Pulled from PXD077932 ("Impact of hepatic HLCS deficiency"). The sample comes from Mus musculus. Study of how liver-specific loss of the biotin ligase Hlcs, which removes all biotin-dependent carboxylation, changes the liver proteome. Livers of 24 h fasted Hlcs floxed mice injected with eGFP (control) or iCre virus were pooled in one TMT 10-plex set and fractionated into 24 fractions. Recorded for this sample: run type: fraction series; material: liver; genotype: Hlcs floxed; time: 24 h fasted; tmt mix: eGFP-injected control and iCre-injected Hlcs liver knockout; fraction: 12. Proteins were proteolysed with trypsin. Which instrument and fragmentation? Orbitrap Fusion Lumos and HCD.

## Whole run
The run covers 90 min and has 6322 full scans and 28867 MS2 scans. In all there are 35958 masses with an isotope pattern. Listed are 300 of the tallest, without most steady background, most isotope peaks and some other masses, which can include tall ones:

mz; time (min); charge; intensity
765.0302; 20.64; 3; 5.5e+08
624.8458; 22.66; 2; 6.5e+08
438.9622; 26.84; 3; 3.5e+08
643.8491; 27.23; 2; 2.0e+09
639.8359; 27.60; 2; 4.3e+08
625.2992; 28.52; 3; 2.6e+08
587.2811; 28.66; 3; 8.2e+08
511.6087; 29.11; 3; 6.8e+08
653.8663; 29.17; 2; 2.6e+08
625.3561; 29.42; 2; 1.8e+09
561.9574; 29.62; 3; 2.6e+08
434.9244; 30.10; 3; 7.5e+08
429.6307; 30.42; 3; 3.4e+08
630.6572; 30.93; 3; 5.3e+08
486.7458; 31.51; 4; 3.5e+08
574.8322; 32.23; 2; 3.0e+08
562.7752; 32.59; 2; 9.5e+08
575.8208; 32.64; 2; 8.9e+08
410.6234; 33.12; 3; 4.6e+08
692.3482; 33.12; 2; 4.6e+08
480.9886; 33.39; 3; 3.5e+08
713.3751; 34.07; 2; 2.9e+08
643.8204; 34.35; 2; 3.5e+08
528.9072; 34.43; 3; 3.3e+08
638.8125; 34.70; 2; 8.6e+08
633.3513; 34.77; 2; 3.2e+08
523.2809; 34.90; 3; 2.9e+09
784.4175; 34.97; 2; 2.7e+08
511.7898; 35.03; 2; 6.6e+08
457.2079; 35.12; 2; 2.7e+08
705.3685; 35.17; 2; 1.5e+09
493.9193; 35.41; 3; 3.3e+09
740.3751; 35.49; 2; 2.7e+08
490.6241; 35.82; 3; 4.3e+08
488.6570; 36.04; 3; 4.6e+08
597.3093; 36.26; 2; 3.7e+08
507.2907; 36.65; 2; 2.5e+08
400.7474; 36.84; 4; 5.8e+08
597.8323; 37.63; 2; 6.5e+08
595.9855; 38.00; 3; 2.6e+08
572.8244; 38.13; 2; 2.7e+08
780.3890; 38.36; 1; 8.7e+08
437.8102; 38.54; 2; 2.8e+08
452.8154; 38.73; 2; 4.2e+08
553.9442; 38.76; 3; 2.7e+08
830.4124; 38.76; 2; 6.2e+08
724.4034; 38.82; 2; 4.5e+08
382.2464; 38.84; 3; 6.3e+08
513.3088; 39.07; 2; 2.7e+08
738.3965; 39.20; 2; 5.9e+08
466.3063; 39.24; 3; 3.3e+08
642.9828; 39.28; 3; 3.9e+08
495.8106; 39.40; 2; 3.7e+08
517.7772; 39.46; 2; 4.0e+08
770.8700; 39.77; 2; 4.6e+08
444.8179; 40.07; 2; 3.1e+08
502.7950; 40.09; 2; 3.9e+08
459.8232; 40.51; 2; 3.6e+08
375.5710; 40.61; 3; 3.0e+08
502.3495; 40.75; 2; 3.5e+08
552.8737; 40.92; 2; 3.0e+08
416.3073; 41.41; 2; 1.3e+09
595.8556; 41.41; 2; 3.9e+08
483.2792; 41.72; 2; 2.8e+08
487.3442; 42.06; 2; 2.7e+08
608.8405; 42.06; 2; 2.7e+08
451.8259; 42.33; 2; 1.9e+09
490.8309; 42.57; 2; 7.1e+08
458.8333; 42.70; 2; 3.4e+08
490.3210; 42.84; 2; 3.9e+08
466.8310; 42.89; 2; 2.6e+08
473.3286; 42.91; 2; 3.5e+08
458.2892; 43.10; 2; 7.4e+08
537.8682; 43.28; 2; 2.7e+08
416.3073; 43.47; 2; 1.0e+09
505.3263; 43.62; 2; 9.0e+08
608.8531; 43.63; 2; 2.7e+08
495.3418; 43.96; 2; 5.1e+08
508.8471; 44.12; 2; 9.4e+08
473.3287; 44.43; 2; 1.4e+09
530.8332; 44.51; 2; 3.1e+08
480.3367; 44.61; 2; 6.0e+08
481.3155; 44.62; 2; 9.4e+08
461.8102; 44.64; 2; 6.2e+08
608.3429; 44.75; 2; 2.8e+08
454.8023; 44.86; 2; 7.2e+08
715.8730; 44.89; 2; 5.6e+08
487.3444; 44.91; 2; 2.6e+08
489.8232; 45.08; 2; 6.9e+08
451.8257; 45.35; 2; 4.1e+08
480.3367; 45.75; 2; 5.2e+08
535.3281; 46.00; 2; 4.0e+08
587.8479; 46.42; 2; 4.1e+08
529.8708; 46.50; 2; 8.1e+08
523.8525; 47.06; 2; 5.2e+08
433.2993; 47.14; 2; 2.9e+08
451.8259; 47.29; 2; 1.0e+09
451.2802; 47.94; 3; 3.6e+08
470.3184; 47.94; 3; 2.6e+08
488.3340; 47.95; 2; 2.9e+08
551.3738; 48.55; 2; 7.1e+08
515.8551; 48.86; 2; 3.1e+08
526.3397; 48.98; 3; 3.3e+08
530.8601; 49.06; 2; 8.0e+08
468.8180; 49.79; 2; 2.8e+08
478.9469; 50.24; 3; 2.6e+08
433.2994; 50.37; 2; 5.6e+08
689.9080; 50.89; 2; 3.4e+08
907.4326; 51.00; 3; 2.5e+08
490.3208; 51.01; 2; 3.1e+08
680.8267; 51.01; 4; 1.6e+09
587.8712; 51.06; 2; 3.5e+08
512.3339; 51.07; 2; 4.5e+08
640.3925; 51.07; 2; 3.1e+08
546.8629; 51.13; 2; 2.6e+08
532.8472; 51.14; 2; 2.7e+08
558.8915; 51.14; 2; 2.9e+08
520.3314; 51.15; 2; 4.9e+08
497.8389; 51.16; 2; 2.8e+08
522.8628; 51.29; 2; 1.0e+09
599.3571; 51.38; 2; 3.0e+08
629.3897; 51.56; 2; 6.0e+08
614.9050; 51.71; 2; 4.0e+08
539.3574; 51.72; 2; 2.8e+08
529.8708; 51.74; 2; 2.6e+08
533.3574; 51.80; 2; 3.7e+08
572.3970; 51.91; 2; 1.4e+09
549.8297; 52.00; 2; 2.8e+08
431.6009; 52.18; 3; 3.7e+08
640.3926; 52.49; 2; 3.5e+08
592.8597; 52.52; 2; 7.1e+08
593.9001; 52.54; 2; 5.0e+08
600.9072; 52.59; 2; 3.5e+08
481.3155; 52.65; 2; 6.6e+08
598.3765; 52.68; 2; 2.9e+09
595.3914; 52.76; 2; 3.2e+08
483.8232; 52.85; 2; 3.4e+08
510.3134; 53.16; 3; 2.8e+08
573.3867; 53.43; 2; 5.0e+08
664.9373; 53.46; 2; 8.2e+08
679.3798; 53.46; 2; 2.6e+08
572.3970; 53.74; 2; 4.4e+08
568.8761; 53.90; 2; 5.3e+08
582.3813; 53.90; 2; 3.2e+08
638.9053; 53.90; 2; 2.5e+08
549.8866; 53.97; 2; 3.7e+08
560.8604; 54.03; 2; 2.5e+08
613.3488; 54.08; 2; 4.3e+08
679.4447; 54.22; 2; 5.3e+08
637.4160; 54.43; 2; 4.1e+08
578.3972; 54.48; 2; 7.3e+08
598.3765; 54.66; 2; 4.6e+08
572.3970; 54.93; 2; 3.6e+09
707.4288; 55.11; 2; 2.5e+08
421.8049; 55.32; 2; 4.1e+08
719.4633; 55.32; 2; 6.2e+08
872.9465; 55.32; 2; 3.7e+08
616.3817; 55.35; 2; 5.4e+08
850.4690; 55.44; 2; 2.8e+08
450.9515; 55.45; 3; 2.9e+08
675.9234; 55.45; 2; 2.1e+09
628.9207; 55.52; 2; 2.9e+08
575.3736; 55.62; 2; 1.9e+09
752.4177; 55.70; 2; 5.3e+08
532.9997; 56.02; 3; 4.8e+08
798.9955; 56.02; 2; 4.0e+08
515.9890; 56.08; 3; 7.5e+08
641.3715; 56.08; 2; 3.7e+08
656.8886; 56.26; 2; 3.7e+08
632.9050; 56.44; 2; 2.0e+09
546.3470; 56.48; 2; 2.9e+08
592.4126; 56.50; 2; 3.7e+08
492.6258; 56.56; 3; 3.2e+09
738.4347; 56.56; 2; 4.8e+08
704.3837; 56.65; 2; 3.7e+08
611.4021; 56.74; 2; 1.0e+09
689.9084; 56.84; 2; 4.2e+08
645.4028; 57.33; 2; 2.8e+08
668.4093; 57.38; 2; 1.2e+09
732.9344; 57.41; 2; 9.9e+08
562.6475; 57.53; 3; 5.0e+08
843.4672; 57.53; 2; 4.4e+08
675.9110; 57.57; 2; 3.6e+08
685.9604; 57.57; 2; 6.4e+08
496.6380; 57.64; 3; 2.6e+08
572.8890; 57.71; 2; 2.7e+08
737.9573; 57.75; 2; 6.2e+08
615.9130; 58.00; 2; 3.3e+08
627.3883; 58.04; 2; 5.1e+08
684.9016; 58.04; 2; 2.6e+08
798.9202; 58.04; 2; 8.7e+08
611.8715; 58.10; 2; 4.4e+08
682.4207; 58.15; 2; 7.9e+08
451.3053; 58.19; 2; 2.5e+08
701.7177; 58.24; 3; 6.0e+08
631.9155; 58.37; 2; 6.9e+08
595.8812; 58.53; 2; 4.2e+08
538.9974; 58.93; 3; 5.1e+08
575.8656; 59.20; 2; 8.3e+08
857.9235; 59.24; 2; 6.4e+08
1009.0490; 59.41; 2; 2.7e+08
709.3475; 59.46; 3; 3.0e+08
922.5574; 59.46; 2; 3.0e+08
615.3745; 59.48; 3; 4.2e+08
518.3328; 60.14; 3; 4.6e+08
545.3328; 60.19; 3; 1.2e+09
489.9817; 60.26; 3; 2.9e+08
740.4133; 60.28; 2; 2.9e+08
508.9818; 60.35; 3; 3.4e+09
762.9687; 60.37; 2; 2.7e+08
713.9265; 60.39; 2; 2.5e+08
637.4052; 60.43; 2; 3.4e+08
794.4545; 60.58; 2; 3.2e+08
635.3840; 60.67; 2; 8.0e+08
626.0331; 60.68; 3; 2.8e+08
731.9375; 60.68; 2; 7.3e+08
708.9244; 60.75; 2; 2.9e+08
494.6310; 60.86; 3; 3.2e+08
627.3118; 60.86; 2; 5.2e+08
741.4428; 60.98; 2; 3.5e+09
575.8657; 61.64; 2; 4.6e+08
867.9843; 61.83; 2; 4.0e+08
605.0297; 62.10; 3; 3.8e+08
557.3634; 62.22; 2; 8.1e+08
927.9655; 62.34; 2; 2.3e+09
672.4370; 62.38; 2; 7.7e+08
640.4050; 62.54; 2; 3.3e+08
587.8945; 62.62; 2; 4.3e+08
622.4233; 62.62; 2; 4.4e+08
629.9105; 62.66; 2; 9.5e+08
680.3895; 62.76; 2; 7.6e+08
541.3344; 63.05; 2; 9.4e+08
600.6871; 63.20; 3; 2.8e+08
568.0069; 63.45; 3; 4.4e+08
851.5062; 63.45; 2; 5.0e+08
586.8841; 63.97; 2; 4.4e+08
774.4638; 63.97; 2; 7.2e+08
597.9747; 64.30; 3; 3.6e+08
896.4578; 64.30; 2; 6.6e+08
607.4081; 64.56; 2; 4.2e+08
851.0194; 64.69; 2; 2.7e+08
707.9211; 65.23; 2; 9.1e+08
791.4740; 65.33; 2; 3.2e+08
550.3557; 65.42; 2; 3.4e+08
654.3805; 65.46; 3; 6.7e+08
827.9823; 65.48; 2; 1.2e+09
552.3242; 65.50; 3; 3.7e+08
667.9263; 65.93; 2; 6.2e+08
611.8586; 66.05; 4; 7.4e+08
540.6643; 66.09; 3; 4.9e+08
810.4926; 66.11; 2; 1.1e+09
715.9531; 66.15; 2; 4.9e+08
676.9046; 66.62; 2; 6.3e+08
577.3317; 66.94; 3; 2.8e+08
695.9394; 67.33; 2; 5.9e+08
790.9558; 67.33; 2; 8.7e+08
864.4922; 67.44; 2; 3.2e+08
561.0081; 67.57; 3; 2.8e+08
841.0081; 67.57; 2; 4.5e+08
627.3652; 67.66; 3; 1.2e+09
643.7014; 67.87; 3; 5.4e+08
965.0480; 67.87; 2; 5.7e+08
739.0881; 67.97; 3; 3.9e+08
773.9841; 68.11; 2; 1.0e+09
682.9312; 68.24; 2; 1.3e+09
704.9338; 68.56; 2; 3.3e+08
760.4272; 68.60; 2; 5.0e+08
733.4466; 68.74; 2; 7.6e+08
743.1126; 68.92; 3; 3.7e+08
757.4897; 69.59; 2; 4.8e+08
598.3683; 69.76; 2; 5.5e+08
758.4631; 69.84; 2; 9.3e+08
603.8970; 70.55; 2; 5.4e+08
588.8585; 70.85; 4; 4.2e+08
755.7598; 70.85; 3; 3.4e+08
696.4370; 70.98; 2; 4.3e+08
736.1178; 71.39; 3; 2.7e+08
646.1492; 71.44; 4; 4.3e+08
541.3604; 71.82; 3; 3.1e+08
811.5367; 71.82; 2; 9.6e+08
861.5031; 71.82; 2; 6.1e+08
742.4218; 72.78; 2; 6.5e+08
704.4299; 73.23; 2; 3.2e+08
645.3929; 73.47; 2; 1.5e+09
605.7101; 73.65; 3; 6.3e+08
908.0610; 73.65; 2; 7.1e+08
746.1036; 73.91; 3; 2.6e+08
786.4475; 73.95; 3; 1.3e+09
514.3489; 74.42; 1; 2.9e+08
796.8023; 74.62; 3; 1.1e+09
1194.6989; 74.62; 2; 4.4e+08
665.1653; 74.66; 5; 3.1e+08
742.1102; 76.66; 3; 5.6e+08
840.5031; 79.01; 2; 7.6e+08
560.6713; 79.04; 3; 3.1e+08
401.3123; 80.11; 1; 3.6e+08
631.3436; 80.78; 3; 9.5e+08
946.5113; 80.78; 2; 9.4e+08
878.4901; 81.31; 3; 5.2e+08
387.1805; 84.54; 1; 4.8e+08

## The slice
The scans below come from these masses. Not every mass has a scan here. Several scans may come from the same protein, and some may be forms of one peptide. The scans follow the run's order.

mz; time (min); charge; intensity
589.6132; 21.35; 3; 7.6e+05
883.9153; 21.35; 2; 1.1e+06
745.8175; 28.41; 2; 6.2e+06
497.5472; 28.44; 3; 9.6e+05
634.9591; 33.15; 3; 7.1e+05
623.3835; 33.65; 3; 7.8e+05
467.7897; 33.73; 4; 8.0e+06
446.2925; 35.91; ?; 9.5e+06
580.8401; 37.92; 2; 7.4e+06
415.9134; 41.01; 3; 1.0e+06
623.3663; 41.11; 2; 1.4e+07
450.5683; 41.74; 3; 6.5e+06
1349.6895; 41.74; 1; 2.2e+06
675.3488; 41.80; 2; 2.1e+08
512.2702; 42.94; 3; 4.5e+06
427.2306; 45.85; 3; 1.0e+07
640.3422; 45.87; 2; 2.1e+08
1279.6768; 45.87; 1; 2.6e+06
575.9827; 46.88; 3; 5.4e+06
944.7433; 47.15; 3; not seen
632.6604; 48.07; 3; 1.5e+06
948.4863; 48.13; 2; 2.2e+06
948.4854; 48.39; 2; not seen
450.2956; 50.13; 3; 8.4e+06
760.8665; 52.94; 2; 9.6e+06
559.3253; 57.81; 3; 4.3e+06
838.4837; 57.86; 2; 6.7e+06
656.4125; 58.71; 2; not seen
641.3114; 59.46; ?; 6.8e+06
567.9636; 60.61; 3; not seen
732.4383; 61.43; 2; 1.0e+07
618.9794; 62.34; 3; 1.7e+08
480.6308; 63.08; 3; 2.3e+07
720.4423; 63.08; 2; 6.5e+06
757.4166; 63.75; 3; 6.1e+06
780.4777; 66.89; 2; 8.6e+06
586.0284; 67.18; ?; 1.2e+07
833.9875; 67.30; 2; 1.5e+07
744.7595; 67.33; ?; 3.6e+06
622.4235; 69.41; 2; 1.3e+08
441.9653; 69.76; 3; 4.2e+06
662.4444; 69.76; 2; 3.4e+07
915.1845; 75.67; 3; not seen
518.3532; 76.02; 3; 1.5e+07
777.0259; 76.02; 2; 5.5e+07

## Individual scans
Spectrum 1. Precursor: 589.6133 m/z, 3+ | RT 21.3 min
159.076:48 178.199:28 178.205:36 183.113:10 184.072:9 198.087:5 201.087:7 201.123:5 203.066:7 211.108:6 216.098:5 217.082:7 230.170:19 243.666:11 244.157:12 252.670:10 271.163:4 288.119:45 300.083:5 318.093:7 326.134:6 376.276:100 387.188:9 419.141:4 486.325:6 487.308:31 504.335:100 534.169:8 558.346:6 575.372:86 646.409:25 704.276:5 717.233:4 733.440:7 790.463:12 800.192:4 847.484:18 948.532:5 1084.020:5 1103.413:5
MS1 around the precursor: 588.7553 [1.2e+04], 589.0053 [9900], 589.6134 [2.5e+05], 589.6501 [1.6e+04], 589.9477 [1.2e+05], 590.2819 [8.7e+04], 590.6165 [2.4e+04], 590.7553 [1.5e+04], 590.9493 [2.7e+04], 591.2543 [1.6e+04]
Identified fragments: y1 376.276, y2 504.335, y2 2+ 252.670, y3 575.372, y4 646.409, y5 733.440, y6 790.463, y7 847.484, y8 948.532, b2 159.076, b3 288.119, b4 387.188, b7 704.276, y2-H2O 486.325, y2-NH3 487.308, y2-NH3 2+ 244.157, y3-NH3 558.346, b12-H2O 1103.413, internal-TGG-H2O 198.087, internal-AE 201.087, internal-DS 203.066, internal-TGG 216.098, internal-DT 217.082, internal-DSD-H2O 300.083, internal-DSD 318.093, internal-SDDT 419.141, tag ion 230.170
Likeliest peptide: SAEVDSDDTGGSAAQK(tmt), probability 99%

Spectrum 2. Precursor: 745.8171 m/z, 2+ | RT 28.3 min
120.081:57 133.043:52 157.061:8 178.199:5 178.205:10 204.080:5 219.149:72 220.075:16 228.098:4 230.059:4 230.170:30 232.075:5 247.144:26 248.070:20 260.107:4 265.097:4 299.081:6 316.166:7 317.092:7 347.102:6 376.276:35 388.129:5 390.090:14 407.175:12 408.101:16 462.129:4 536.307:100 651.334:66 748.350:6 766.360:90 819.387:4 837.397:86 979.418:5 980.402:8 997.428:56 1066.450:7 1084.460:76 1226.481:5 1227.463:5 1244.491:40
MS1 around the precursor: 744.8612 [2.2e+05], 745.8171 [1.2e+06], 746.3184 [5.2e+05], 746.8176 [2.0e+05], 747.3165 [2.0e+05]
Identified fragments: y1 376.276, y2 536.307, y3 651.334, y4 766.360, y5 837.397, y6 997.428, y7 1084.460, y8 1244.491, b2 247.144, b3 407.175, y4-H2O 748.350, y5-H2O 819.387, y6-H2O 979.418, y6-NH3 980.402, y7-H2O 1066.450, y8-H2O 1226.481, y8-NH3 1227.463, a2 219.149, internal-C(cam)A-CO 204.080, internal-C(cam)S-CO 220.075, internal-C(cam)S-H2O 230.059, internal-C(cam)A 232.075, internal-C(cam)S 248.070, internal-VC(cam) 260.107, internal-C(cam)AD 347.102, internal-C(cam)SC(cam)-H2O 390.090, internal-C(cam)SC(cam) 408.101, internal-C(cam)ADD 462.129, immonium F 120.081, immonium C(cam) 133.043, tag ion 230.170
Likeliest peptide: FVC(cam)SC(cam)ADDC(cam)K(tmt), probability 99%

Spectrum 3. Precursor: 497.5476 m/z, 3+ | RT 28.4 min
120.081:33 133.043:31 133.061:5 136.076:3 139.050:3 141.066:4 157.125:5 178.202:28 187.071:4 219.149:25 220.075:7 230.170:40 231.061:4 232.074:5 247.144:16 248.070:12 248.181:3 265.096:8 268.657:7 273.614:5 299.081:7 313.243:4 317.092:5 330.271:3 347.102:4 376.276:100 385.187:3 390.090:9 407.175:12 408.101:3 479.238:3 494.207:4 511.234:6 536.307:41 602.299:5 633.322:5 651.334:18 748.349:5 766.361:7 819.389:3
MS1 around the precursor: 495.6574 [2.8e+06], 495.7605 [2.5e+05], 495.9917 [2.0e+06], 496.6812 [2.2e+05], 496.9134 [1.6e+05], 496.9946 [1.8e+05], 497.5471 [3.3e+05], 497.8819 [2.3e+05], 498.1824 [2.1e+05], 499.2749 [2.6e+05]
The same neutral mass as scan 2, at another charge and at about the same time. Shared peaks include that scan's b2, b3, y1, y2, y3 and y4.
Identified fragments: y1 376.276, y2 536.307, y2 2+ 268.657, y3 651.334, y4 766.361, b2 247.144, b3 407.175, b4 494.207, y3-H2O 633.322, y4-H2O 748.349, y5-H2O 819.389, a2 219.149, internal-AD 187.071, internal-C(cam)S-CO 220.075, internal-DD 231.061, internal-C(cam)A 232.074, internal-C(cam)S 248.070, internal-C(cam)AD 347.102, internal-C(cam)SC(cam)-H2O 390.090, internal-C(cam)SC(cam) 408.101, immonium F 120.081, immonium C(cam) 133.043, tag ion 230.170
Likeliest peptide: FVC(cam)SC(cam)ADDC(cam)K(tmt), probability 99%

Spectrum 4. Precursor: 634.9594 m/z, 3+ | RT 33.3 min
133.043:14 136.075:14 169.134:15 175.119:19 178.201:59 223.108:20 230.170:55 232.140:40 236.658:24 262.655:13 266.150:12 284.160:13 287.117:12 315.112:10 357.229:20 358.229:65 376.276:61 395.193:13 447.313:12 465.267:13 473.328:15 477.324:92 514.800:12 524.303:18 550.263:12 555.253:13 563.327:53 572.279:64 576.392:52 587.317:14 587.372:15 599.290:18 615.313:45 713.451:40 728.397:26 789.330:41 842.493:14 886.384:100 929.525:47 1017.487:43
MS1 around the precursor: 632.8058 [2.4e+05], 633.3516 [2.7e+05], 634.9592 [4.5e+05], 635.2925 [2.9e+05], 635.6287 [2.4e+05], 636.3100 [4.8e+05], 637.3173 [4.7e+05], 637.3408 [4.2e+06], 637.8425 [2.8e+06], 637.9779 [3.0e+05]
Identified fragments: y1 175.119, y2 232.140, y5 572.279, y7 789.330, y8 886.384, b1 358.229, b3 615.313, b4 728.397, b7 1017.487, y5-NH3 555.253, a3 587.317, internal-PGC(cam) 315.112, immonium C(cam) 133.043, tag ion 230.170
Likeliest peptide: (tmt)-QPC(cam)LSSDPGC(cam)PQDGR, probability 99%

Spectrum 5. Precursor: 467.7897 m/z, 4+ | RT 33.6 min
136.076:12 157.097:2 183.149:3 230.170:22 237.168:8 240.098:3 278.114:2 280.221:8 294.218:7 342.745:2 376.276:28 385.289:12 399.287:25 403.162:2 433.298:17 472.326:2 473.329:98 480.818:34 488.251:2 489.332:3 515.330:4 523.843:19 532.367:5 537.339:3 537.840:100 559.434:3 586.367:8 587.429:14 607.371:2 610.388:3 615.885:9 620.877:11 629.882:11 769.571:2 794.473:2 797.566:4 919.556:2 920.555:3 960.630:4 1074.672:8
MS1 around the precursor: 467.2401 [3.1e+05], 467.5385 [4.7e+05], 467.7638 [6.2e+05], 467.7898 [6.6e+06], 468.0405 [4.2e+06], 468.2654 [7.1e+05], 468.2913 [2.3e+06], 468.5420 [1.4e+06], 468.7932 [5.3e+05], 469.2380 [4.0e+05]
Identified fragments: y1 376.276, y2 473.329, y2 2+ 237.168, y3 610.388, y5 794.473, b1 587.429, b1 2+ 294.218, b2 2+ 342.745, b3 797.566, b3 2+ 399.287, b4 960.630, b4 2+ 480.818, b5 1074.672, b5 2+ 537.840, b6 2+ 586.367, b7 2+ 629.882, b7-H2O 2+ 620.877, a1 559.434, a3 769.571, internal-YN 278.114, internal-PIYN 488.251, immonium Y 136.076, tag ion 230.170
Likeliest peptide: (tmt)-K(tmt)PIYNPSHPK(tmt), probability 99%

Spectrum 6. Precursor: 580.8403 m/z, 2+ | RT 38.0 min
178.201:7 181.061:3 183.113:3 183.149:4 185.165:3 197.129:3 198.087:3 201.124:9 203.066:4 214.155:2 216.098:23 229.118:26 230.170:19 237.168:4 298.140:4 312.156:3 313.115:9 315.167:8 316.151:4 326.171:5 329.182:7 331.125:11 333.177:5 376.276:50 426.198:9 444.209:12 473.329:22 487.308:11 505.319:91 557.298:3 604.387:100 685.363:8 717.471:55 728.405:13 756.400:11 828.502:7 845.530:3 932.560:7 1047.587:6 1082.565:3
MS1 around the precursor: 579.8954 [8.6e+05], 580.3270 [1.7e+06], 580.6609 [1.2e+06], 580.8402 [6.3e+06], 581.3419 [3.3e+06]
Identified fragments: y1 376.276, y2 505.319, y3 604.387, y4 717.471, b4 444.209, b5 557.298, y2-H2O 487.308, b4-H2O 426.198, a2 214.155, a3 329.182, internal-SL-H2O 183.113, internal-SL 201.124, internal-DS 203.066, internal-LD 229.118, internal-LDS-H2O 298.140, internal-LDS 316.151, tag ion 230.170
Likeliest peptide: QLDSLVEK(tmt), probability 45%; QLDSIVEK(tmt), probability 45%

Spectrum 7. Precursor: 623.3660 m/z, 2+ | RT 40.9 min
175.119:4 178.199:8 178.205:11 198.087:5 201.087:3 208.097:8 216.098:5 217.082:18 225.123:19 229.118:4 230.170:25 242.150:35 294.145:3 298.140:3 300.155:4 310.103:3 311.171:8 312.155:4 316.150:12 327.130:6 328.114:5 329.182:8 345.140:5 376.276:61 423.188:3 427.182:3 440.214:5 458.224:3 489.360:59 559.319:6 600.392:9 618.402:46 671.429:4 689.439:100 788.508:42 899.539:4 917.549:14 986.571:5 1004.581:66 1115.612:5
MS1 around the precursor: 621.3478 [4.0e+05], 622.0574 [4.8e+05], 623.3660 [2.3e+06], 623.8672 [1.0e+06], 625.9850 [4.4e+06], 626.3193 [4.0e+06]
Identified fragments: y1 376.276, y2 489.360, y3 618.402, y4 689.439, y5 788.508, y6 917.549, y7 1004.581, b2 242.150, b3 329.182, b4 458.224, y3-H2O 600.392, y4-H2O 671.429, y6-H2O 899.539, y7-H2O 986.571, y8-NH3 1115.612, b2-NH3 225.123, b3-H2O 311.171, b3-NH3 312.155, b4-H2O 440.214, internal-QS-H2O 198.087, internal-AE 201.087, internal-QS 216.098, internal-SE 217.082, internal-EV 229.118, internal-SEV-H2O 298.140, internal-EVA 300.155, internal-SEV 316.150, internal-QSE-H2O 327.130, internal-QSE 345.140, tag ion 230.170
Likeliest peptide: LQSEVAELK(tmt), probability 99%

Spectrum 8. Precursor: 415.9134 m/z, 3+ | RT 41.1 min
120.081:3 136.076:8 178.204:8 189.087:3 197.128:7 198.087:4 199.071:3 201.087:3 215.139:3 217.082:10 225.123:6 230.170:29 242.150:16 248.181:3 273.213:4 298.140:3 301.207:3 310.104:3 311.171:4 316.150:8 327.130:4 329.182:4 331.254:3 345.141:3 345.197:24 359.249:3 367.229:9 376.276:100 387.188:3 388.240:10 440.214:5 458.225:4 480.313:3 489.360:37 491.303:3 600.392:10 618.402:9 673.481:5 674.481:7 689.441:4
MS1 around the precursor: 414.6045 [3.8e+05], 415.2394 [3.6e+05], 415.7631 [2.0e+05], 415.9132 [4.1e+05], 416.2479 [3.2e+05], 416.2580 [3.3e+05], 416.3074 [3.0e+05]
Same neutral mass as scan 7, in a different charge state and at about the same time. Shared peaks include that scan's b2, b3, b4, y1, y2, y3 and y4.
Identified fragments: y1 376.276, y2 489.360, y3 618.402, y4 689.441, b2 242.150, b3 329.182, b4 458.225, y1-NH3 359.249, y3-H2O 600.392, b2-NH3 225.123, b3-H2O 311.171, b4-H2O 440.214, internal-SE-CO 189.087, internal-SE-H2O 199.071, internal-AE 201.087, internal-SE 217.082, internal-SEV-H2O 298.140, internal-SEV 316.150, internal-QSE-H2O 327.130, internal-QSE 345.141, internal-SEVA 387.188, tag ion 230.170
Likeliest peptide: LQSEVAELK(tmt), probability 99%

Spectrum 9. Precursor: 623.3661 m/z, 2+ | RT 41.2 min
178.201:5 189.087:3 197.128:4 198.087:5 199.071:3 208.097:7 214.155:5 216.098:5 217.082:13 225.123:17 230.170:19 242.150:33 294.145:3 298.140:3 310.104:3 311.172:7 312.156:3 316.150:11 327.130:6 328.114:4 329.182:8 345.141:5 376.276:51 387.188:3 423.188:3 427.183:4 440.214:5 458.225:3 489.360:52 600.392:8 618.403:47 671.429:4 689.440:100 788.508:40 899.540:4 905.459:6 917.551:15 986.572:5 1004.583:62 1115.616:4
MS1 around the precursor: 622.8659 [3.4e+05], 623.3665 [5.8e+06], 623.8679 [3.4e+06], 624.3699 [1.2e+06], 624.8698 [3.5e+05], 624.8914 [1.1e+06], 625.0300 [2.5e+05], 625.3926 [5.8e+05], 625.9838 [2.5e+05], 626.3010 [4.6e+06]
Same precursor as scan 7 and at about the same time. Shared peaks include that scan's b4, y1, y2, y3, y4, y5, y6 and y7.
Identified fragments: y1 376.276, y2 489.360, y3 618.403, y4 689.440, y5 788.508, y6 917.551, y7 1004.583, b2 242.150, b3 329.182, b4 458.225, y3-H2O 600.392, y4-H2O 671.429, y6-H2O 899.540, y7-H2O 986.572, y8-NH3 1115.616, b2-NH3 225.123, b3-H2O 311.172, b3-NH3 312.156, b4-H2O 440.214, a2 214.155, internal-SE-CO 189.087, internal-QS-H2O 198.087, internal-SE-H2O 199.071, internal-QS 216.098, internal-SE 217.082, internal-SEV-H2O 298.140, internal-SEV 316.150, internal-QSE-H2O 327.130, internal-QSE 345.141, internal-SEVA 387.188, tag ion 230.170
Likeliest peptide: LQSEVAELK(tmt), probability 99%

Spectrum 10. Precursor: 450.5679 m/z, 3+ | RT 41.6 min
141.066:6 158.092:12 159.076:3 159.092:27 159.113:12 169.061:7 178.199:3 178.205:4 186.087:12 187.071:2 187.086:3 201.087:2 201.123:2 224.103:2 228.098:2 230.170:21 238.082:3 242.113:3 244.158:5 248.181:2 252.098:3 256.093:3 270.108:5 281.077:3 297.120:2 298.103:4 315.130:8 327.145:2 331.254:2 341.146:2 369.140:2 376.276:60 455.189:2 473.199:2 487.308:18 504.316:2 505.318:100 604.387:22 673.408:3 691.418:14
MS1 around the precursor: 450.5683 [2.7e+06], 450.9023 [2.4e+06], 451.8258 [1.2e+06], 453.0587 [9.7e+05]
Identified fragments: y1 376.276, y2 505.318, y3 604.387, y4 691.418, b2 186.087, b3 315.130, b5 473.199, y2-H2O 487.308, y2-H2O 2+ 244.158, y4-H2O 673.408, b2-NH3 169.061, b3-H2O 297.120, b3-NH3 298.103, b5-H2O 455.189, a2 158.092, internal-GT-H2O 141.066, internal-GT 159.076, internal-EG 187.071, internal-AE 201.087, immonium W 159.092, tag ion 230.170
Likeliest peptide: NAEGTWSVEK(tmt), probability 99%

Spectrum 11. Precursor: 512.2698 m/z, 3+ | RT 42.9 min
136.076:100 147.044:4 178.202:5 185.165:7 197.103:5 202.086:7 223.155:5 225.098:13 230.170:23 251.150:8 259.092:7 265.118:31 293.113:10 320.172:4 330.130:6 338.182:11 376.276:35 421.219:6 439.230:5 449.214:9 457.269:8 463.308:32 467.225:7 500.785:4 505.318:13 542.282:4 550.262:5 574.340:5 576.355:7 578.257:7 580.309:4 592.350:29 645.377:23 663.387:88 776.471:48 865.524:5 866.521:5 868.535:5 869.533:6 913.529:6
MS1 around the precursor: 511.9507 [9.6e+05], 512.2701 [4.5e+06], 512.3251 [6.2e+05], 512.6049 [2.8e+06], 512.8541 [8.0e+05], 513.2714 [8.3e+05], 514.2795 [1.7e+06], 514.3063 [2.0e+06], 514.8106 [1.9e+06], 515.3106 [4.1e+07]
Identified fragments: y1 376.276, y2 463.308, y3 592.350, y4 663.387, y5 776.471, y6 913.529, y6 2+ 457.269, y7 2+ 500.785, b2 293.113, y2-H2O 2+ 223.155, y3-H2O 574.340, y4-H2O 645.377, a2 265.118, internal-SH-CO 197.103, internal-SH 225.098, internal-HL 251.150, internal-EE 259.092, internal-LSH-H2O 320.172, internal-LSH 338.182, internal-ELSH 467.225, immonium Y 136.076, tag ion 230.170
Likeliest peptide: YEELSHLAESK(tmt), probability 99%

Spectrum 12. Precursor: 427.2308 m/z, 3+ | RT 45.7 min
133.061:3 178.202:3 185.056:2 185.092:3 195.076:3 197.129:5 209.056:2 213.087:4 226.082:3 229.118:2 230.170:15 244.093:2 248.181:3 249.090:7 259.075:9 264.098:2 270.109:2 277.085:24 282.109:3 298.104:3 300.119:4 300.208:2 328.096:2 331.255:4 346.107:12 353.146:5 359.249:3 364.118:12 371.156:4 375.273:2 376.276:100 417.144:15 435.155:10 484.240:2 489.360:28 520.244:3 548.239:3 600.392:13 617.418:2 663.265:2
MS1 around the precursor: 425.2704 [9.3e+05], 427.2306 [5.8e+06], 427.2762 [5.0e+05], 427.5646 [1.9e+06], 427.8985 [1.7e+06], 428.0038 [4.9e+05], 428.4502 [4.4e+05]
Identified fragments: y1 376.276, y2 489.360, y3 617.418, b2 277.085, b3 364.118, b4 435.155, b5 548.239, b6 663.265, y1-NH3 359.249, y3-NH3 600.392, b2-CH4SO 213.087, b2-H2O 259.075, b3-CH4SO 300.119, b3-H2O 346.107, b4-CH4SO 371.156, b4-H2O 417.144, b5-CH4SO 484.240, a2 249.090, a5 520.244, internal-LD 229.118, internal-DQ 244.093, tag ion 230.170
Likeliest peptide: M(ox)ESALDQLK(tmt), probability 99%

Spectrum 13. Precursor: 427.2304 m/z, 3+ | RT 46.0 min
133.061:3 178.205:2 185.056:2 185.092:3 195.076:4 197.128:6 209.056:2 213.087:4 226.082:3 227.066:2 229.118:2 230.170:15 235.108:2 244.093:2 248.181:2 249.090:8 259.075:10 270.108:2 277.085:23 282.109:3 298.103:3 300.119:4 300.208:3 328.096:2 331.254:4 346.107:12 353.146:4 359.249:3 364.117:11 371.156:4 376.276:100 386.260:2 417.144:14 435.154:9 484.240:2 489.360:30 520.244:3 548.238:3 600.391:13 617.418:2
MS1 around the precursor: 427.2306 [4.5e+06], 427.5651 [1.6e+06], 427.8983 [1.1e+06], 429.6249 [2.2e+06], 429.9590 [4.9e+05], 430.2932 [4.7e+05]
The same precursor as scan 12 and at about the same time. The peaks in common include that scan's b2, b3, b4, b5, y1, y2 and y3.
Identified fragments: y1 376.276, y2 489.360, y3 617.418, b2 277.085, b3 364.117, b4 435.154, b5 548.238, y1-NH3 359.249, y3-NH3 600.391, b2-CH4SO 213.087, b2-H2O 259.075, b3-CH4SO 300.119, b3-H2O 346.107, b4-CH4SO 371.156, b4-H2O 417.144, b5-CH4SO 484.240, a2 249.090, a5 520.244, internal-LD 229.118, internal-DQ 244.093, tag ion 230.170
Likeliest peptide: M(ox)ESALDQLK(tmt), probability 99%

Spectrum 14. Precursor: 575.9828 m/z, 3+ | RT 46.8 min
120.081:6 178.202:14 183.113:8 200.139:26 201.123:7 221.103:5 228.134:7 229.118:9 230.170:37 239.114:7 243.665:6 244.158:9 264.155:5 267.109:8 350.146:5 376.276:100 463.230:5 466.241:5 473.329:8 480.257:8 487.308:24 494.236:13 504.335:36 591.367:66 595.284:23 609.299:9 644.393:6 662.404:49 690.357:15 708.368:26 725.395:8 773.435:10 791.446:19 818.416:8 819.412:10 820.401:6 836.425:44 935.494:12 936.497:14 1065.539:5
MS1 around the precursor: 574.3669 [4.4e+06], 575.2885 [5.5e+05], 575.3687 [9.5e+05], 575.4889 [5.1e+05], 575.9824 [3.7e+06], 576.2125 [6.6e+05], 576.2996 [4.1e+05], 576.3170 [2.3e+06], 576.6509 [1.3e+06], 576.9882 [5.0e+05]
Identified fragments: y1 376.276, y2 504.335, y3 591.367, y4 662.404, y5 791.446, b2 228.134, b4 494.236, b5 595.284, b6 708.368, b7 836.425, b8 935.494, y2-NH3 487.308, y2-NH3 2+ 244.158, y4-H2O 644.393, y5-H2O 773.435, b6-H2O 690.357, b7-H2O 818.416, a2 200.139, a4 466.241, internal-VE-CO 201.123, internal-HT-H2O 221.103, internal-VE 229.118, internal-HT 239.114, internal-EH 267.109, internal-HTLQ 480.257, tag ion 230.170, b8 iso1 936.497
Likeliest peptide: NIEHTLQVEASQK(tmt), probability 99%

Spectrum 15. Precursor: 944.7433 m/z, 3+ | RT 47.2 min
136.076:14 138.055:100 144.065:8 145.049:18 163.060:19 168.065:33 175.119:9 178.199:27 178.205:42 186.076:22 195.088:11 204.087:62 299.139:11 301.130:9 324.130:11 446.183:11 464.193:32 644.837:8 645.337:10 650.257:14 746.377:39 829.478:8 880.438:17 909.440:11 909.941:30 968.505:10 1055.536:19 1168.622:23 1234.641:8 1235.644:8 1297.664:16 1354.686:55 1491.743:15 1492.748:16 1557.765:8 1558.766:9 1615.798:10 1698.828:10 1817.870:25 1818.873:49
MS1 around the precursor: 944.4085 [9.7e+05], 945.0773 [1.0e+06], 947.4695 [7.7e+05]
Identified fragments: no ion series assigned
Likeliest peptide: unknown

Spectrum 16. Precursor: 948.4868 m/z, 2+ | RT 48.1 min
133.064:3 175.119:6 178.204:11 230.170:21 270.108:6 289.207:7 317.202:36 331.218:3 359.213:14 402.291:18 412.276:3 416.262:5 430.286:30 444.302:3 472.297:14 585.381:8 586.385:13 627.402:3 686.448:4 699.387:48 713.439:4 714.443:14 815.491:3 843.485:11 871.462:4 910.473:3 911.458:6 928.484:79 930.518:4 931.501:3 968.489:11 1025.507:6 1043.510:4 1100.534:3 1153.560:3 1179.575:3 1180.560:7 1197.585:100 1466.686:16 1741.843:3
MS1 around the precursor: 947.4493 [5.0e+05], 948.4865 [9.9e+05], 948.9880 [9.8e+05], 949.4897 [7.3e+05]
Identified fragments: y1 175.119, y3 416.262, y7 871.462, y8 928.484, y9 1043.510, y10 1100.534, y11 1197.585, y14 1466.686, b1 317.202, b2 430.286, b5 699.387, b8 968.489, b9 1025.507, y8-H2O 910.473, y8-NH3 911.458, y11-H2O 1179.575, y11-NH3 1180.560, b2-H2O 412.276, a1 289.207, a2 402.291, internal-PGD 270.108, tag ion 230.170
Likeliest peptide: (tmt)-SLPGDPGDGPQTELQR, probability 99%

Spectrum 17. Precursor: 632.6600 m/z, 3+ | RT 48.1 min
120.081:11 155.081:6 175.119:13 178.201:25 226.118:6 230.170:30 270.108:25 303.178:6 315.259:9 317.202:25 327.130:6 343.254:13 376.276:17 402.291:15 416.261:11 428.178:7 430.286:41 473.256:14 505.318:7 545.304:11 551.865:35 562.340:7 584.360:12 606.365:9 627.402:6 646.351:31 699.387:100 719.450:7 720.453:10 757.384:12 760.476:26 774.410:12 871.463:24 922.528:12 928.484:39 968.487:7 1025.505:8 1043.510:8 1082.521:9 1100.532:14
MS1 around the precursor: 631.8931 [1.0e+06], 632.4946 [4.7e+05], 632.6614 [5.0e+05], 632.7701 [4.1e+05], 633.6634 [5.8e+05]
The same neutral mass as scan 16, in a different charge state and at about the same time. Recurring here: that scan's b8, b9, y1, y3, y7, y8, y9 and y10.
Identified fragments: y1 175.119, y2 303.178, y3 416.261, y4 545.304, y5 646.351, y6 774.410, y7 871.463, y8 928.484, y9 1043.510, y10 1100.532, b1 317.202, b2 430.286, b4 584.360, b5 699.387, b8 968.487, b9 1025.505, y6-NH3 757.384, y10-H2O 1082.521, a2 402.291, internal-PG 155.081, internal-PQ 226.118, internal-PGD 270.108, internal-GDPG 327.130, tag ion 230.170
Likeliest peptide: (tmt)-SLPGDPGDGPQTELQR, probability 99%

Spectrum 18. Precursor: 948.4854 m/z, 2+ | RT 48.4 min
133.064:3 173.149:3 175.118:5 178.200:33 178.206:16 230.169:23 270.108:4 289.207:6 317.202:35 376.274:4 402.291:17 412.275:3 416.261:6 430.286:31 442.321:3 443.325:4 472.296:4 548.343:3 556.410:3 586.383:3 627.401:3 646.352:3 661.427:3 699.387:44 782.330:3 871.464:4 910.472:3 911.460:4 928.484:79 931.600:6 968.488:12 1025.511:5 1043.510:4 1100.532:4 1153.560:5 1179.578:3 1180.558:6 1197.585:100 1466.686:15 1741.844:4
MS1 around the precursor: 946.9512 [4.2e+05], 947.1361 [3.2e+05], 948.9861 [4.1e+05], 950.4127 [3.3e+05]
Same neutral mass as scan 17, at another charge and at about the same time. Recurring here: scan 17's b9, y1, y3, y5, y7, y8, y9 and y10.
Identified fragments: y1 175.118, y3 416.261, y5 646.352, y7 871.464, y8 928.484, y9 1043.510, y10 1100.532, y11 1197.585, y14 1466.686, b1 317.202, b2 430.286, b5 699.387, b8 968.488, b9 1025.511, y8-H2O 910.472, y8-NH3 911.460, y11-H2O 1179.578, y11-NH3 1180.558, b2-H2O 412.275, a1 289.207, a2 402.291, internal-PGD 270.108, tag ion 230.169
Likeliest peptide: (tmt)-SLPGDPGDGPQTELQR, probability 99%

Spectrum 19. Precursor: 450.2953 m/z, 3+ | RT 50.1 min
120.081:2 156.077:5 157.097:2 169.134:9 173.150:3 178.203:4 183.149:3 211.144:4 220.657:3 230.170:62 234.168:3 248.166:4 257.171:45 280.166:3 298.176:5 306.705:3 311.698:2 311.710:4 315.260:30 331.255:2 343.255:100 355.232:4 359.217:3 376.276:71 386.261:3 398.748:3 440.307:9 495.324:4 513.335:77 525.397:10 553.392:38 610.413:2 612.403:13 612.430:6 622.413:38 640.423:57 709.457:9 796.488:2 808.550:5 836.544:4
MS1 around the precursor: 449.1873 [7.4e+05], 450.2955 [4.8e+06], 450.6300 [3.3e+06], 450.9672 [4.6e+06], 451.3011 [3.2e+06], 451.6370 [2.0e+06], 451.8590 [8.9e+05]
Identified fragments: y1 376.276, y2 513.335, y2 2+ 257.171, y3 612.403, y3 2+ 306.705, y4 709.457, y4 2+ 355.232, y5 796.488, y5 2+ 398.748, b1 343.255, b2 440.307, b3 553.392, b4 640.423, b6 836.544, y2-H2O 495.324, b4-H2O 622.413, a1 315.260, a3 525.397, a4 612.430, a6 808.550, internal-PL-CO 183.149, internal-PL 211.144, internal-PLS-H2O 280.166, internal-PLS 298.176, tag ion 230.170
Likeliest peptide: (tmt)-IPLSPVHK(tmt), probability 99%

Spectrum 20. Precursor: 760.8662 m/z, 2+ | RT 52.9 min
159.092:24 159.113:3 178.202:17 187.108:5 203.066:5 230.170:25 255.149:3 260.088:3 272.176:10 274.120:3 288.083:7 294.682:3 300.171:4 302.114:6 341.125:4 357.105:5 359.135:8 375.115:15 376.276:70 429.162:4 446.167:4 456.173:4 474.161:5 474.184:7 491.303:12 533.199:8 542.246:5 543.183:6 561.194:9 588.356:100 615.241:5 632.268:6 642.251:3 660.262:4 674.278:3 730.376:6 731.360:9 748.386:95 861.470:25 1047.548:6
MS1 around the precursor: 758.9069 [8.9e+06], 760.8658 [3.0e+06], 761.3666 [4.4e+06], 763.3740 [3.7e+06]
Identified fragments: y1 376.276, y2 491.303, y3 588.356, y4 748.386, y5 861.470, y6 1047.548, b2 187.108, b5 474.184, b6 660.262, y4-H2O 730.376, y4-NH3 731.360, b5-H2O 456.173, b6-H2O 642.251, a2 159.113, a6 632.268, internal-SD 203.066, internal-SDG 260.088, internal-WI-CO 272.176, internal-IC(cam) 274.120, internal-DGD 288.083, internal-WI 300.171, internal-DW 302.114, internal-GDW 359.135, internal-SDGD 375.115, internal-DGDW 474.161, immonium W 159.092, tag ion 230.170
Likeliest peptide: VSDGDWIC(cam)PDK(tmt), probability 99%

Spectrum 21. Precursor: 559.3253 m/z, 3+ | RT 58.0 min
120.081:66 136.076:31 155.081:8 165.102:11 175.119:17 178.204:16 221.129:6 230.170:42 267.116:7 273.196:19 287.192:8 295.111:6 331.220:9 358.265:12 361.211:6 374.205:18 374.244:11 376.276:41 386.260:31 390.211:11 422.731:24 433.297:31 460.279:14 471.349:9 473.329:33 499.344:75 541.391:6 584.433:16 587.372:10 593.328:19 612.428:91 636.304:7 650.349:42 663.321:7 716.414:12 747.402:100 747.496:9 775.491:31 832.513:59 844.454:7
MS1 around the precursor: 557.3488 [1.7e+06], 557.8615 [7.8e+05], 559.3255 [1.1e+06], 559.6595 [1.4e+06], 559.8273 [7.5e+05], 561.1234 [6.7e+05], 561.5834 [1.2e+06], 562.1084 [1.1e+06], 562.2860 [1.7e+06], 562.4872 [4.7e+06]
Identified fragments: y1 376.276, y2 433.297, y3 593.328, y4 650.349, y5 747.402, y5 2+ 374.205, y6 844.454, y6 2+ 422.731, b1 287.192, b2 386.260, b3 499.344, b4 612.428, b5 775.491, b6 832.513, a2 358.265, a3 471.349, a4 584.433, a5 747.496, internal-GP 155.081, immonium Y 136.076, tag ion 230.170
Likeliest peptide: (tmt)-GVLLYGPPGC(cam)GK(tmt), probability 99%

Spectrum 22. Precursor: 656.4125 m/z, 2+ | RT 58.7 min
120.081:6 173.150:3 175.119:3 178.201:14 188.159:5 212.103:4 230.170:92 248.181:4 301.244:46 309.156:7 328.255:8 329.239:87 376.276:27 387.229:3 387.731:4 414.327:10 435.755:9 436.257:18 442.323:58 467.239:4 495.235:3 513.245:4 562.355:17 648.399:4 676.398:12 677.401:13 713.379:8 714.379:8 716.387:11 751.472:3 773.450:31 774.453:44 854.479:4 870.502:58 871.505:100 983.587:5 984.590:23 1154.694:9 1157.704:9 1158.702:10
Identified fragments: y1 376.276, y2 562.355, y3 676.398, y4 773.450, y4 2+ 387.229, y5 870.502, y5 2+ 435.755, y6 983.587, b1 329.239, b2 442.323, a1 301.244, a2 414.327, internal-PN 212.103, internal-PPN 309.156, internal-PPNW 495.235, tag ion 230.170
Likeliest peptide: (tmt)-VLPPNWK(tmt), probability 99%

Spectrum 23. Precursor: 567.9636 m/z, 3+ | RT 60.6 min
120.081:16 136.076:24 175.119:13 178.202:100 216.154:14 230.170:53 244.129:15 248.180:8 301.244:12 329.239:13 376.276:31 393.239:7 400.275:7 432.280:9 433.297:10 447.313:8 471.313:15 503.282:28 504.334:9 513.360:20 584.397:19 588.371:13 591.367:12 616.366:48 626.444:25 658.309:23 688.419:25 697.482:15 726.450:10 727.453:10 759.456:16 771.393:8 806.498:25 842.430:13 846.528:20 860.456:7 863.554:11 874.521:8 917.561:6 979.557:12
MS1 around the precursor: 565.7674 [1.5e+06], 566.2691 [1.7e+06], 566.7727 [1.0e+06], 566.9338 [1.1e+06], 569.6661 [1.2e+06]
Identified fragments: y1 175.119, y5 658.309, y6 771.393, y7 842.430, b2 503.282, b3 616.366, b5 860.456, a3 588.371, tag ion 230.170
Likeliest peptide: (tmt)-WSLPM(ox)ALSVC(cam)HR, probability 99%

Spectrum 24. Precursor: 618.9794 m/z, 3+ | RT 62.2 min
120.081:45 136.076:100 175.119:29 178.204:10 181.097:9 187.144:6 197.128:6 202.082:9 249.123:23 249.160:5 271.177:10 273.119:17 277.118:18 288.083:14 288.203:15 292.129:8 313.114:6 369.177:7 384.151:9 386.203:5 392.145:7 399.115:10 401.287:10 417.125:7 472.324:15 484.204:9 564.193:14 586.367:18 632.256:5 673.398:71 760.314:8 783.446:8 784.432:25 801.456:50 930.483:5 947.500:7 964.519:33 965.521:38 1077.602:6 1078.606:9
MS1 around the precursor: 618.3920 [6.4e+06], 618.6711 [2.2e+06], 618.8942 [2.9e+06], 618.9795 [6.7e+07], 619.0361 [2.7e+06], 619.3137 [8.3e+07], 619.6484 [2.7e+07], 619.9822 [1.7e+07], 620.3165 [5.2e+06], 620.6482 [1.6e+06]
Identified fragments: no ion series assigned
Likeliest peptide: not identified

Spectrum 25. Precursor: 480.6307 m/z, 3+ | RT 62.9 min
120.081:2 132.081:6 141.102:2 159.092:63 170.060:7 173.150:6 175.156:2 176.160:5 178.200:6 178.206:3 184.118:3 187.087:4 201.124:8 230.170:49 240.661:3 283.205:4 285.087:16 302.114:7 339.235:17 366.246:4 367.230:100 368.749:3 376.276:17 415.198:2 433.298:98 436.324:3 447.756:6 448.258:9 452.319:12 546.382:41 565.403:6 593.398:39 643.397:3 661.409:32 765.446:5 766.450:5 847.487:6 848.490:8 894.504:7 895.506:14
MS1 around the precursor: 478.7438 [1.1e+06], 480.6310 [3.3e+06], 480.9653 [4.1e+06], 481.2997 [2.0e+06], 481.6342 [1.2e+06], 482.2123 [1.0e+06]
Identified fragments: y1 376.276, y2 433.298, y3 546.382, y4 661.409, y5 847.487, b1 367.230, b1 2+ 184.118, b2 2+ 240.661, b3 593.398, b5 894.504, b5 2+ 447.756, y4-H2O 643.397, a1 339.235, a2 452.319, a3 565.403, internal-WD 302.114, internal-LWD 415.198, immonium W 159.092, tag ion 230.170
Likeliest peptide: (tmt)-HLLWDLGK(tmt), probability 99%

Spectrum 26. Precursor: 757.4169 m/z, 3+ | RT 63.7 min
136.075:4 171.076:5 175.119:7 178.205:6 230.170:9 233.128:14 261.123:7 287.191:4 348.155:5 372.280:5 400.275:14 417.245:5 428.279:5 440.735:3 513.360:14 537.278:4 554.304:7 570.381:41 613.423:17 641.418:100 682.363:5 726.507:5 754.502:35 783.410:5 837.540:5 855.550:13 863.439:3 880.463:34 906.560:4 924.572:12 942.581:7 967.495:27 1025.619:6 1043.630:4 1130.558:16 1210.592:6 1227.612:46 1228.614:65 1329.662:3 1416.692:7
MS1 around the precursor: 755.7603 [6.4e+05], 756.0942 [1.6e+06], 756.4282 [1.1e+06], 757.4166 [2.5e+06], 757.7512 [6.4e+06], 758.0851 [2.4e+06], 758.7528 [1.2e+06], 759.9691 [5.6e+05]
Identified fragments: y1 175.119, y3 417.245, y4 554.304, y5 682.363, y6 783.410, y7 880.463, y7 2+ 440.735, y8 967.495, y9 1130.558, y10 1227.612, b1 287.191, b2 400.275, b3 513.360, b4 570.381, b5 641.418, b6 754.502, b7 855.550, b8 942.581, b9 1043.630, y4-NH3 537.278, y7-NH3 863.439, y10-NH3 1210.592, b7-H2O 837.540, b8-H2O 924.572, b9-H2O 1025.619, a2 372.280, a5 613.423, a6 726.507, internal-PY-CO 233.128, internal-PY 261.123, internal-PYS 348.155, immonium Y 136.075, tag ion 230.170, y10 iso1 1228.614
Likeliest peptide: (tmt)-GLLGALTSTPYSPTQHLER, probability 99%

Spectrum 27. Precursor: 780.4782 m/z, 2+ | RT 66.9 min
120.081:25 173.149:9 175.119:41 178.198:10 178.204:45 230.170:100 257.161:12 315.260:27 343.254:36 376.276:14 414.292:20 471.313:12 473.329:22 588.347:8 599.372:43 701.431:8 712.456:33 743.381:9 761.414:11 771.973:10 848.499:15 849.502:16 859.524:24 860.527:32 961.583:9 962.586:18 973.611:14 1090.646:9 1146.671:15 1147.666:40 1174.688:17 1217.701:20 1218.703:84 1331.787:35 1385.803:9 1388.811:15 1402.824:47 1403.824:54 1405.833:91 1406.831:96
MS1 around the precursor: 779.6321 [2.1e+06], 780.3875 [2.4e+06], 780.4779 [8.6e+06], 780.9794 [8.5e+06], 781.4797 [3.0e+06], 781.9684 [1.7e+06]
Identified fragments: y1 175.119, y6 588.347, y7 701.431, y8 848.499, y9 961.583, y11 1146.671, y12 1217.701, b1 343.254, b2 414.292, b3 471.313, b4 599.372, b5 712.456, b6 859.524, y2-NH3 257.161, a1 315.260, immonium F 120.081, tag ion 230.170, y8 iso1 849.502
Likeliest peptide: (tmt)-LAGQIFLGGSIVR, probability 99%

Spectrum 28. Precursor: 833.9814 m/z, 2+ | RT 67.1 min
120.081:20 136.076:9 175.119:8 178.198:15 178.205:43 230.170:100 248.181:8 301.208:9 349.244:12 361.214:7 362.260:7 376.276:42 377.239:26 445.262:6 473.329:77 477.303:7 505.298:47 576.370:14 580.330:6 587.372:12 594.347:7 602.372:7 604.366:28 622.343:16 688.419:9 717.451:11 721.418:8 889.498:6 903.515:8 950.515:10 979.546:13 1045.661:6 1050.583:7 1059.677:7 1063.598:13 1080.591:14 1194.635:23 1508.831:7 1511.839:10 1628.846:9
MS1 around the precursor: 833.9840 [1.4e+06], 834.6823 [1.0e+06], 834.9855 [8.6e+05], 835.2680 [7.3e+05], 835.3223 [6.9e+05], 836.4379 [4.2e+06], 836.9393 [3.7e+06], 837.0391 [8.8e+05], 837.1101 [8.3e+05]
Identified fragments: y1 376.276, y2 473.329, y3 587.372, y4 688.419, y6 950.515, y7 1063.598, b1 377.239, b2 505.298, b3 604.366, b4 717.451, b6 979.546, b7 1080.591, b8 1194.635, a1 349.244, a2 477.303, a3 576.370, immonium F 120.081, tag ion 230.170
Likeliest peptide: (tmt)-FQVLDFTNPK(tmt), probability 99%

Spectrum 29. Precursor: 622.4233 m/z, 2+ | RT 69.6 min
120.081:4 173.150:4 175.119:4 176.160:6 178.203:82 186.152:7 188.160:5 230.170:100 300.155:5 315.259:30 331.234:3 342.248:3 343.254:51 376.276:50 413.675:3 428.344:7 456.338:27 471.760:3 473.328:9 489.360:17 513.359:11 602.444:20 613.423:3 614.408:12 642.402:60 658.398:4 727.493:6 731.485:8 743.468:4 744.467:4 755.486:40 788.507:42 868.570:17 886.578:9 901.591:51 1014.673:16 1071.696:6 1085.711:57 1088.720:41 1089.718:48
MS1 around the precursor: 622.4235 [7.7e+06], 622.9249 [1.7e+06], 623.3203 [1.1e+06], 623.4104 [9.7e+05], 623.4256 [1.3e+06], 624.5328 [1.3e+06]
Identified fragments: y1 376.276, y2 489.360, y3 602.444, y4 731.485, y5 788.507, y6 901.591, b1 343.254, b2 456.338, b3 513.359, b4 642.402, b5 755.486, b6 868.570, a1 315.259, a2 428.344, a4 614.408, a5 727.493, precursor-H2O 2+ 613.423, internal-LGE 300.155, tag ion 230.170
Likeliest peptide: (tmt)-LLGELLK(tmt), probability 50%; (tmt)-IIGELLK(tmt), probability 50%

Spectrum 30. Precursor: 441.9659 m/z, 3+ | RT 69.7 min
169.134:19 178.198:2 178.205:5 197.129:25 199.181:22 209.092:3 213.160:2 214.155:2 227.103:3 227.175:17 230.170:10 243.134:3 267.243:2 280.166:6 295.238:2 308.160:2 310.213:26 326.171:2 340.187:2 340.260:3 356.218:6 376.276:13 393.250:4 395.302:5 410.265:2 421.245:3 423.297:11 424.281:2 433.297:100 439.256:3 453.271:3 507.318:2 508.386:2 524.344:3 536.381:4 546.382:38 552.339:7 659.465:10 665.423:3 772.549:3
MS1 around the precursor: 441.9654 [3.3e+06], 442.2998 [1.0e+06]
Identified fragments: y1 376.276, y2 433.297, y3 546.382, y4 659.465, y5 772.549, b2 227.175, b3 356.218, b4 453.271, b5 552.339, b6 665.423, a2 199.181, a5 524.344, internal-PV-CO 169.134, internal-PV 197.129, internal-EP-H2O 209.092, internal-VL 213.160, internal-EP 227.103, internal-LE 243.134, internal-EPV-H2O 308.160, internal-PVL 310.213, internal-EPV 326.171, internal-LEP 340.187, internal-LLL 340.260, internal-PVLL 423.297, internal-LEPV 439.256, internal-PVLLL 536.381, tag ion 230.170
Likeliest peptide: LLEPVLLLGK(tmt), probability 99%

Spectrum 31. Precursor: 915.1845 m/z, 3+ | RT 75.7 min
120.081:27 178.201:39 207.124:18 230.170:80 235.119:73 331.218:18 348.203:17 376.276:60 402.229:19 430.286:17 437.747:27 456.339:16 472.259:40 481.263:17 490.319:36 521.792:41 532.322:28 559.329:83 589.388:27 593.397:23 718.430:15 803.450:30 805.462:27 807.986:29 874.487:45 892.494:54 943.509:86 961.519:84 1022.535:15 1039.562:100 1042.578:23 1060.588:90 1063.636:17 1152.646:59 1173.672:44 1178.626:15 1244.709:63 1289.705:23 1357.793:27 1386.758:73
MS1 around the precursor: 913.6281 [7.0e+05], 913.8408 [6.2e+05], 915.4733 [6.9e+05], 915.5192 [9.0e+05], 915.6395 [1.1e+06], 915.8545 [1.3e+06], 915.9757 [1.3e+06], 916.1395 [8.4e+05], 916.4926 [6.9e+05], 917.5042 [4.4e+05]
Identified fragments: y1 376.276, y2 490.319, y3 589.388, y4 718.430, y5 805.462, y6 892.494, y7 1039.562, y8 1152.646, y9 1289.705, y10 1386.758, b1 331.218, b2 430.286, b3 559.329, b5 803.450, b6 874.487, b7 961.519, b8 1060.588, b9 1173.672, b10 1244.709, b11 1357.793, y6-H2O 2+ 437.747, y7-NH3 1022.535, b7-H2O 943.509, b8-H2O 1042.578, internal-PH-CO 207.124, internal-PH 235.119, internal-LPH 348.203, immonium F 120.081, tag ion 230.170
Likeliest peptide: (tmt)-TVEPFASVIALPHLFSSEVNK(tmt), probability 99%

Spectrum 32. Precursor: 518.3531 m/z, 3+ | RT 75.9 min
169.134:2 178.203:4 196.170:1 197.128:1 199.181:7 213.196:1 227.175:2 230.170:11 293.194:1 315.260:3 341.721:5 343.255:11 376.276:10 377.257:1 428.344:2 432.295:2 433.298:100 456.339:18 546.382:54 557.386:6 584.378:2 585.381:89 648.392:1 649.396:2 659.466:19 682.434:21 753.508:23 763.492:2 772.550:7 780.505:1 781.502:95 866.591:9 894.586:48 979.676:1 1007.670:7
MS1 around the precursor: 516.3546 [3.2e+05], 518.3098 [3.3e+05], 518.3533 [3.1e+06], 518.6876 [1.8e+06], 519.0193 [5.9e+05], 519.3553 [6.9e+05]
Compared with scan 30, this peptide measures about 229.16 Da heavier. Recurring here: scan 30's y1, y2, y3, y4 and y5. Moved by the same mass: scan 30's b2 to 456.339, b3 to 585.381, b4 to 682.434, b5 to 781.502, b6 to 894.586.
Identified fragments: y1 376.276, y2 433.298, y3 546.382, y4 659.466, y5 772.550, b1 343.255, b2 456.339, b3 585.381, b4 682.434, b5 781.502, b6 894.586, b7 1007.670, b5-H2O 763.492, a1 315.260, a2 428.344, a3 557.386, a5 753.508, a6 866.591, a7 979.676, internal-PV-CO 169.134, internal-PV 197.128, internal-LL-CO 199.181, internal-LL 227.175, tag ion 230.170
Likeliest peptide: (tmt)-LLEPVLLLGK(tmt), probability 99%

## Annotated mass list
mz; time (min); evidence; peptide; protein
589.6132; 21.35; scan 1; SAEVDSDDTGGSAAQK(tmt); Kif5b
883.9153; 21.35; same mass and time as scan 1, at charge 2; SAEVDSDDTGGSAAQK(tmt); Kif5b
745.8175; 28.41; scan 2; FVC(cam)SC(cam)ADDC(cam)K(tmt); Enpp1
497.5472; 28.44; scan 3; FVC(cam)SC(cam)ADDC(cam)K(tmt); Enpp1
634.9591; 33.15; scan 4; (tmt)-QPC(cam)LSSDPGC(cam)PQDGR; Btd
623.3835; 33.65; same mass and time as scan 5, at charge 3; (tmt)-K(tmt)PIYNPSHPK(tmt); Enpp1
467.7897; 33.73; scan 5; (tmt)-K(tmt)PIYNPSHPK(tmt); Enpp1
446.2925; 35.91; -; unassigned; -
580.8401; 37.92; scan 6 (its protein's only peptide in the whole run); QLDSLVEK(tmt) (I or L uncertain); Cep152 (or a close relative) (rests on one peptide)
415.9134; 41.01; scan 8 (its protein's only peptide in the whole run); LQSEVAELK(tmt); Ist1 (rests on one peptide)
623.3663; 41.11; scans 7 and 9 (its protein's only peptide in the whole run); LQSEVAELK(tmt); Ist1 (rests on one peptide)
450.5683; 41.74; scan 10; NAEGTWSVEK(tmt); Selenbp1
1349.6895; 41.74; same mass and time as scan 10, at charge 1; NAEGTWSVEK(tmt); Selenbp1
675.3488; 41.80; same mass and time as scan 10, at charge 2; NAEGTWSVEK(tmt); Selenbp1
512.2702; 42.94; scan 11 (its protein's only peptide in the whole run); YEELSHLAESK(tmt); Utrn (rests on one peptide)
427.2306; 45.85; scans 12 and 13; M(ox)ESALDQLK(tmt); Taldo1
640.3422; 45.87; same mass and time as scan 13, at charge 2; M(ox)ESALDQLK(tmt); Taldo1
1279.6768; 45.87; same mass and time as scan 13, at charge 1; M(ox)ESALDQLK(tmt); Taldo1
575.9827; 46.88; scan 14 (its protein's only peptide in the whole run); NIEHTLQVEASQK(tmt); Serhl (rests on one peptide)
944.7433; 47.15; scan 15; unassigned; -
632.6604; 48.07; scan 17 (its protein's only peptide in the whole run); (tmt)-SLPGDPGDGPQTELQR; Atxn7l3b (rests on one peptide)
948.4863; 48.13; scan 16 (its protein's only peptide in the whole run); (tmt)-SLPGDPGDGPQTELQR; Atxn7l3b (rests on one peptide)
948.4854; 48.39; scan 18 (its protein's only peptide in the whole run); (tmt)-SLPGDPGDGPQTELQR; Atxn7l3b (rests on one peptide)
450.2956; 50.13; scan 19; (tmt)-IPLSPVHK(tmt); Enpp1
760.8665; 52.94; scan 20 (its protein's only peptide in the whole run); VSDGDWIC(cam)PDK(tmt); Zranb2 (rests on one peptide)
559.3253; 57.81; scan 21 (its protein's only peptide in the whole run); (tmt)-GVLLYGPPGC(cam)GK(tmt); Atad1 (rests on one peptide)
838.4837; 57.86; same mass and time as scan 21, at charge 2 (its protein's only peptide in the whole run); (tmt)-GVLLYGPPGC(cam)GK(tmt); Atad1 (rests on one peptide)
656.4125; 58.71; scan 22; (tmt)-VLPPNWK(tmt); Rps13 (or a close relative)
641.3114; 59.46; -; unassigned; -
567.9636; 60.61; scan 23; (tmt)-WSLPM(ox)ALSVC(cam)HR; Sdhc
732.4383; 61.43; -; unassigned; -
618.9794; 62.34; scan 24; unassigned; -
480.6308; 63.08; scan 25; (tmt)-HLLWDLGK(tmt); Sdhc
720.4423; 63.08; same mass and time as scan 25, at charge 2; (tmt)-HLLWDLGK(tmt); Sdhc
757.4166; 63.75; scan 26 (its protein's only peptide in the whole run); (tmt)-GLLGALTSTPYSPTQHLER; Cyrib (rests on one peptide)
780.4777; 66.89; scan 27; (tmt)-LAGQIFLGGSIVR; Selenbp1
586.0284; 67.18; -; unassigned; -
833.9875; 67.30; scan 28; (tmt)-FQVLDFTNPK(tmt); Mrpl1
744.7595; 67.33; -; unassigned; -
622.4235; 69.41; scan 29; (tmt)-LLGELLK(tmt) (I or L uncertain); Taldo1 (or a close relative)
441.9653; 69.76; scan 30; LLEPVLLLGK(tmt); Rps16
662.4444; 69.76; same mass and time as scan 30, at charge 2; LLEPVLLLGK(tmt); Rps16
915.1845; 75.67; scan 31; (tmt)-TVEPFASVIALPHLFSSEVNK(tmt); Mrpl1
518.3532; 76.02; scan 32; (tmt)-LLEPVLLLGK(tmt); Rps16
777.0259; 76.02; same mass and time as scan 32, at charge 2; (tmt)-LLEPVLLLGK(tmt); Rps16

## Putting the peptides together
- Scans 2, 3, 5 and 19: 3 peptides of Ectonucleotide pyrophosphatase/phosphodiesterase family member 1 (Enpp1, P06802). These scans cover residues 144-153, 579-588 and 699-706 of its 906 residues.
- Scans 10 and 27: 2 peptides of Methanethiol oxidase (Selenbp1, P17563). These scans cover residues 280-289 and 345-357 of its 472 residues.
- Scans 12, 13 and 29: 2 peptides of Transaldolase (Taldo1, Q93092). These scans cover residues 11-19 and 259-265 of its 337 residues. 1 of the peptides could also come from a close relative.
- Scans 23 and 25: 2 peptides of Succinate dehydrogenase cytochrome b560 subunit, mitochondrial (Sdhc, Q9CZB0). These scans cover residues 61-72 and 134-141 of its 169 residues.
- Scans 28 and 31: 2 peptides of Large ribosomal subunit protein uL1m (Mrpl1, Q99N96). These scans cover residues 114-123 and 141-161 of its 336 residues.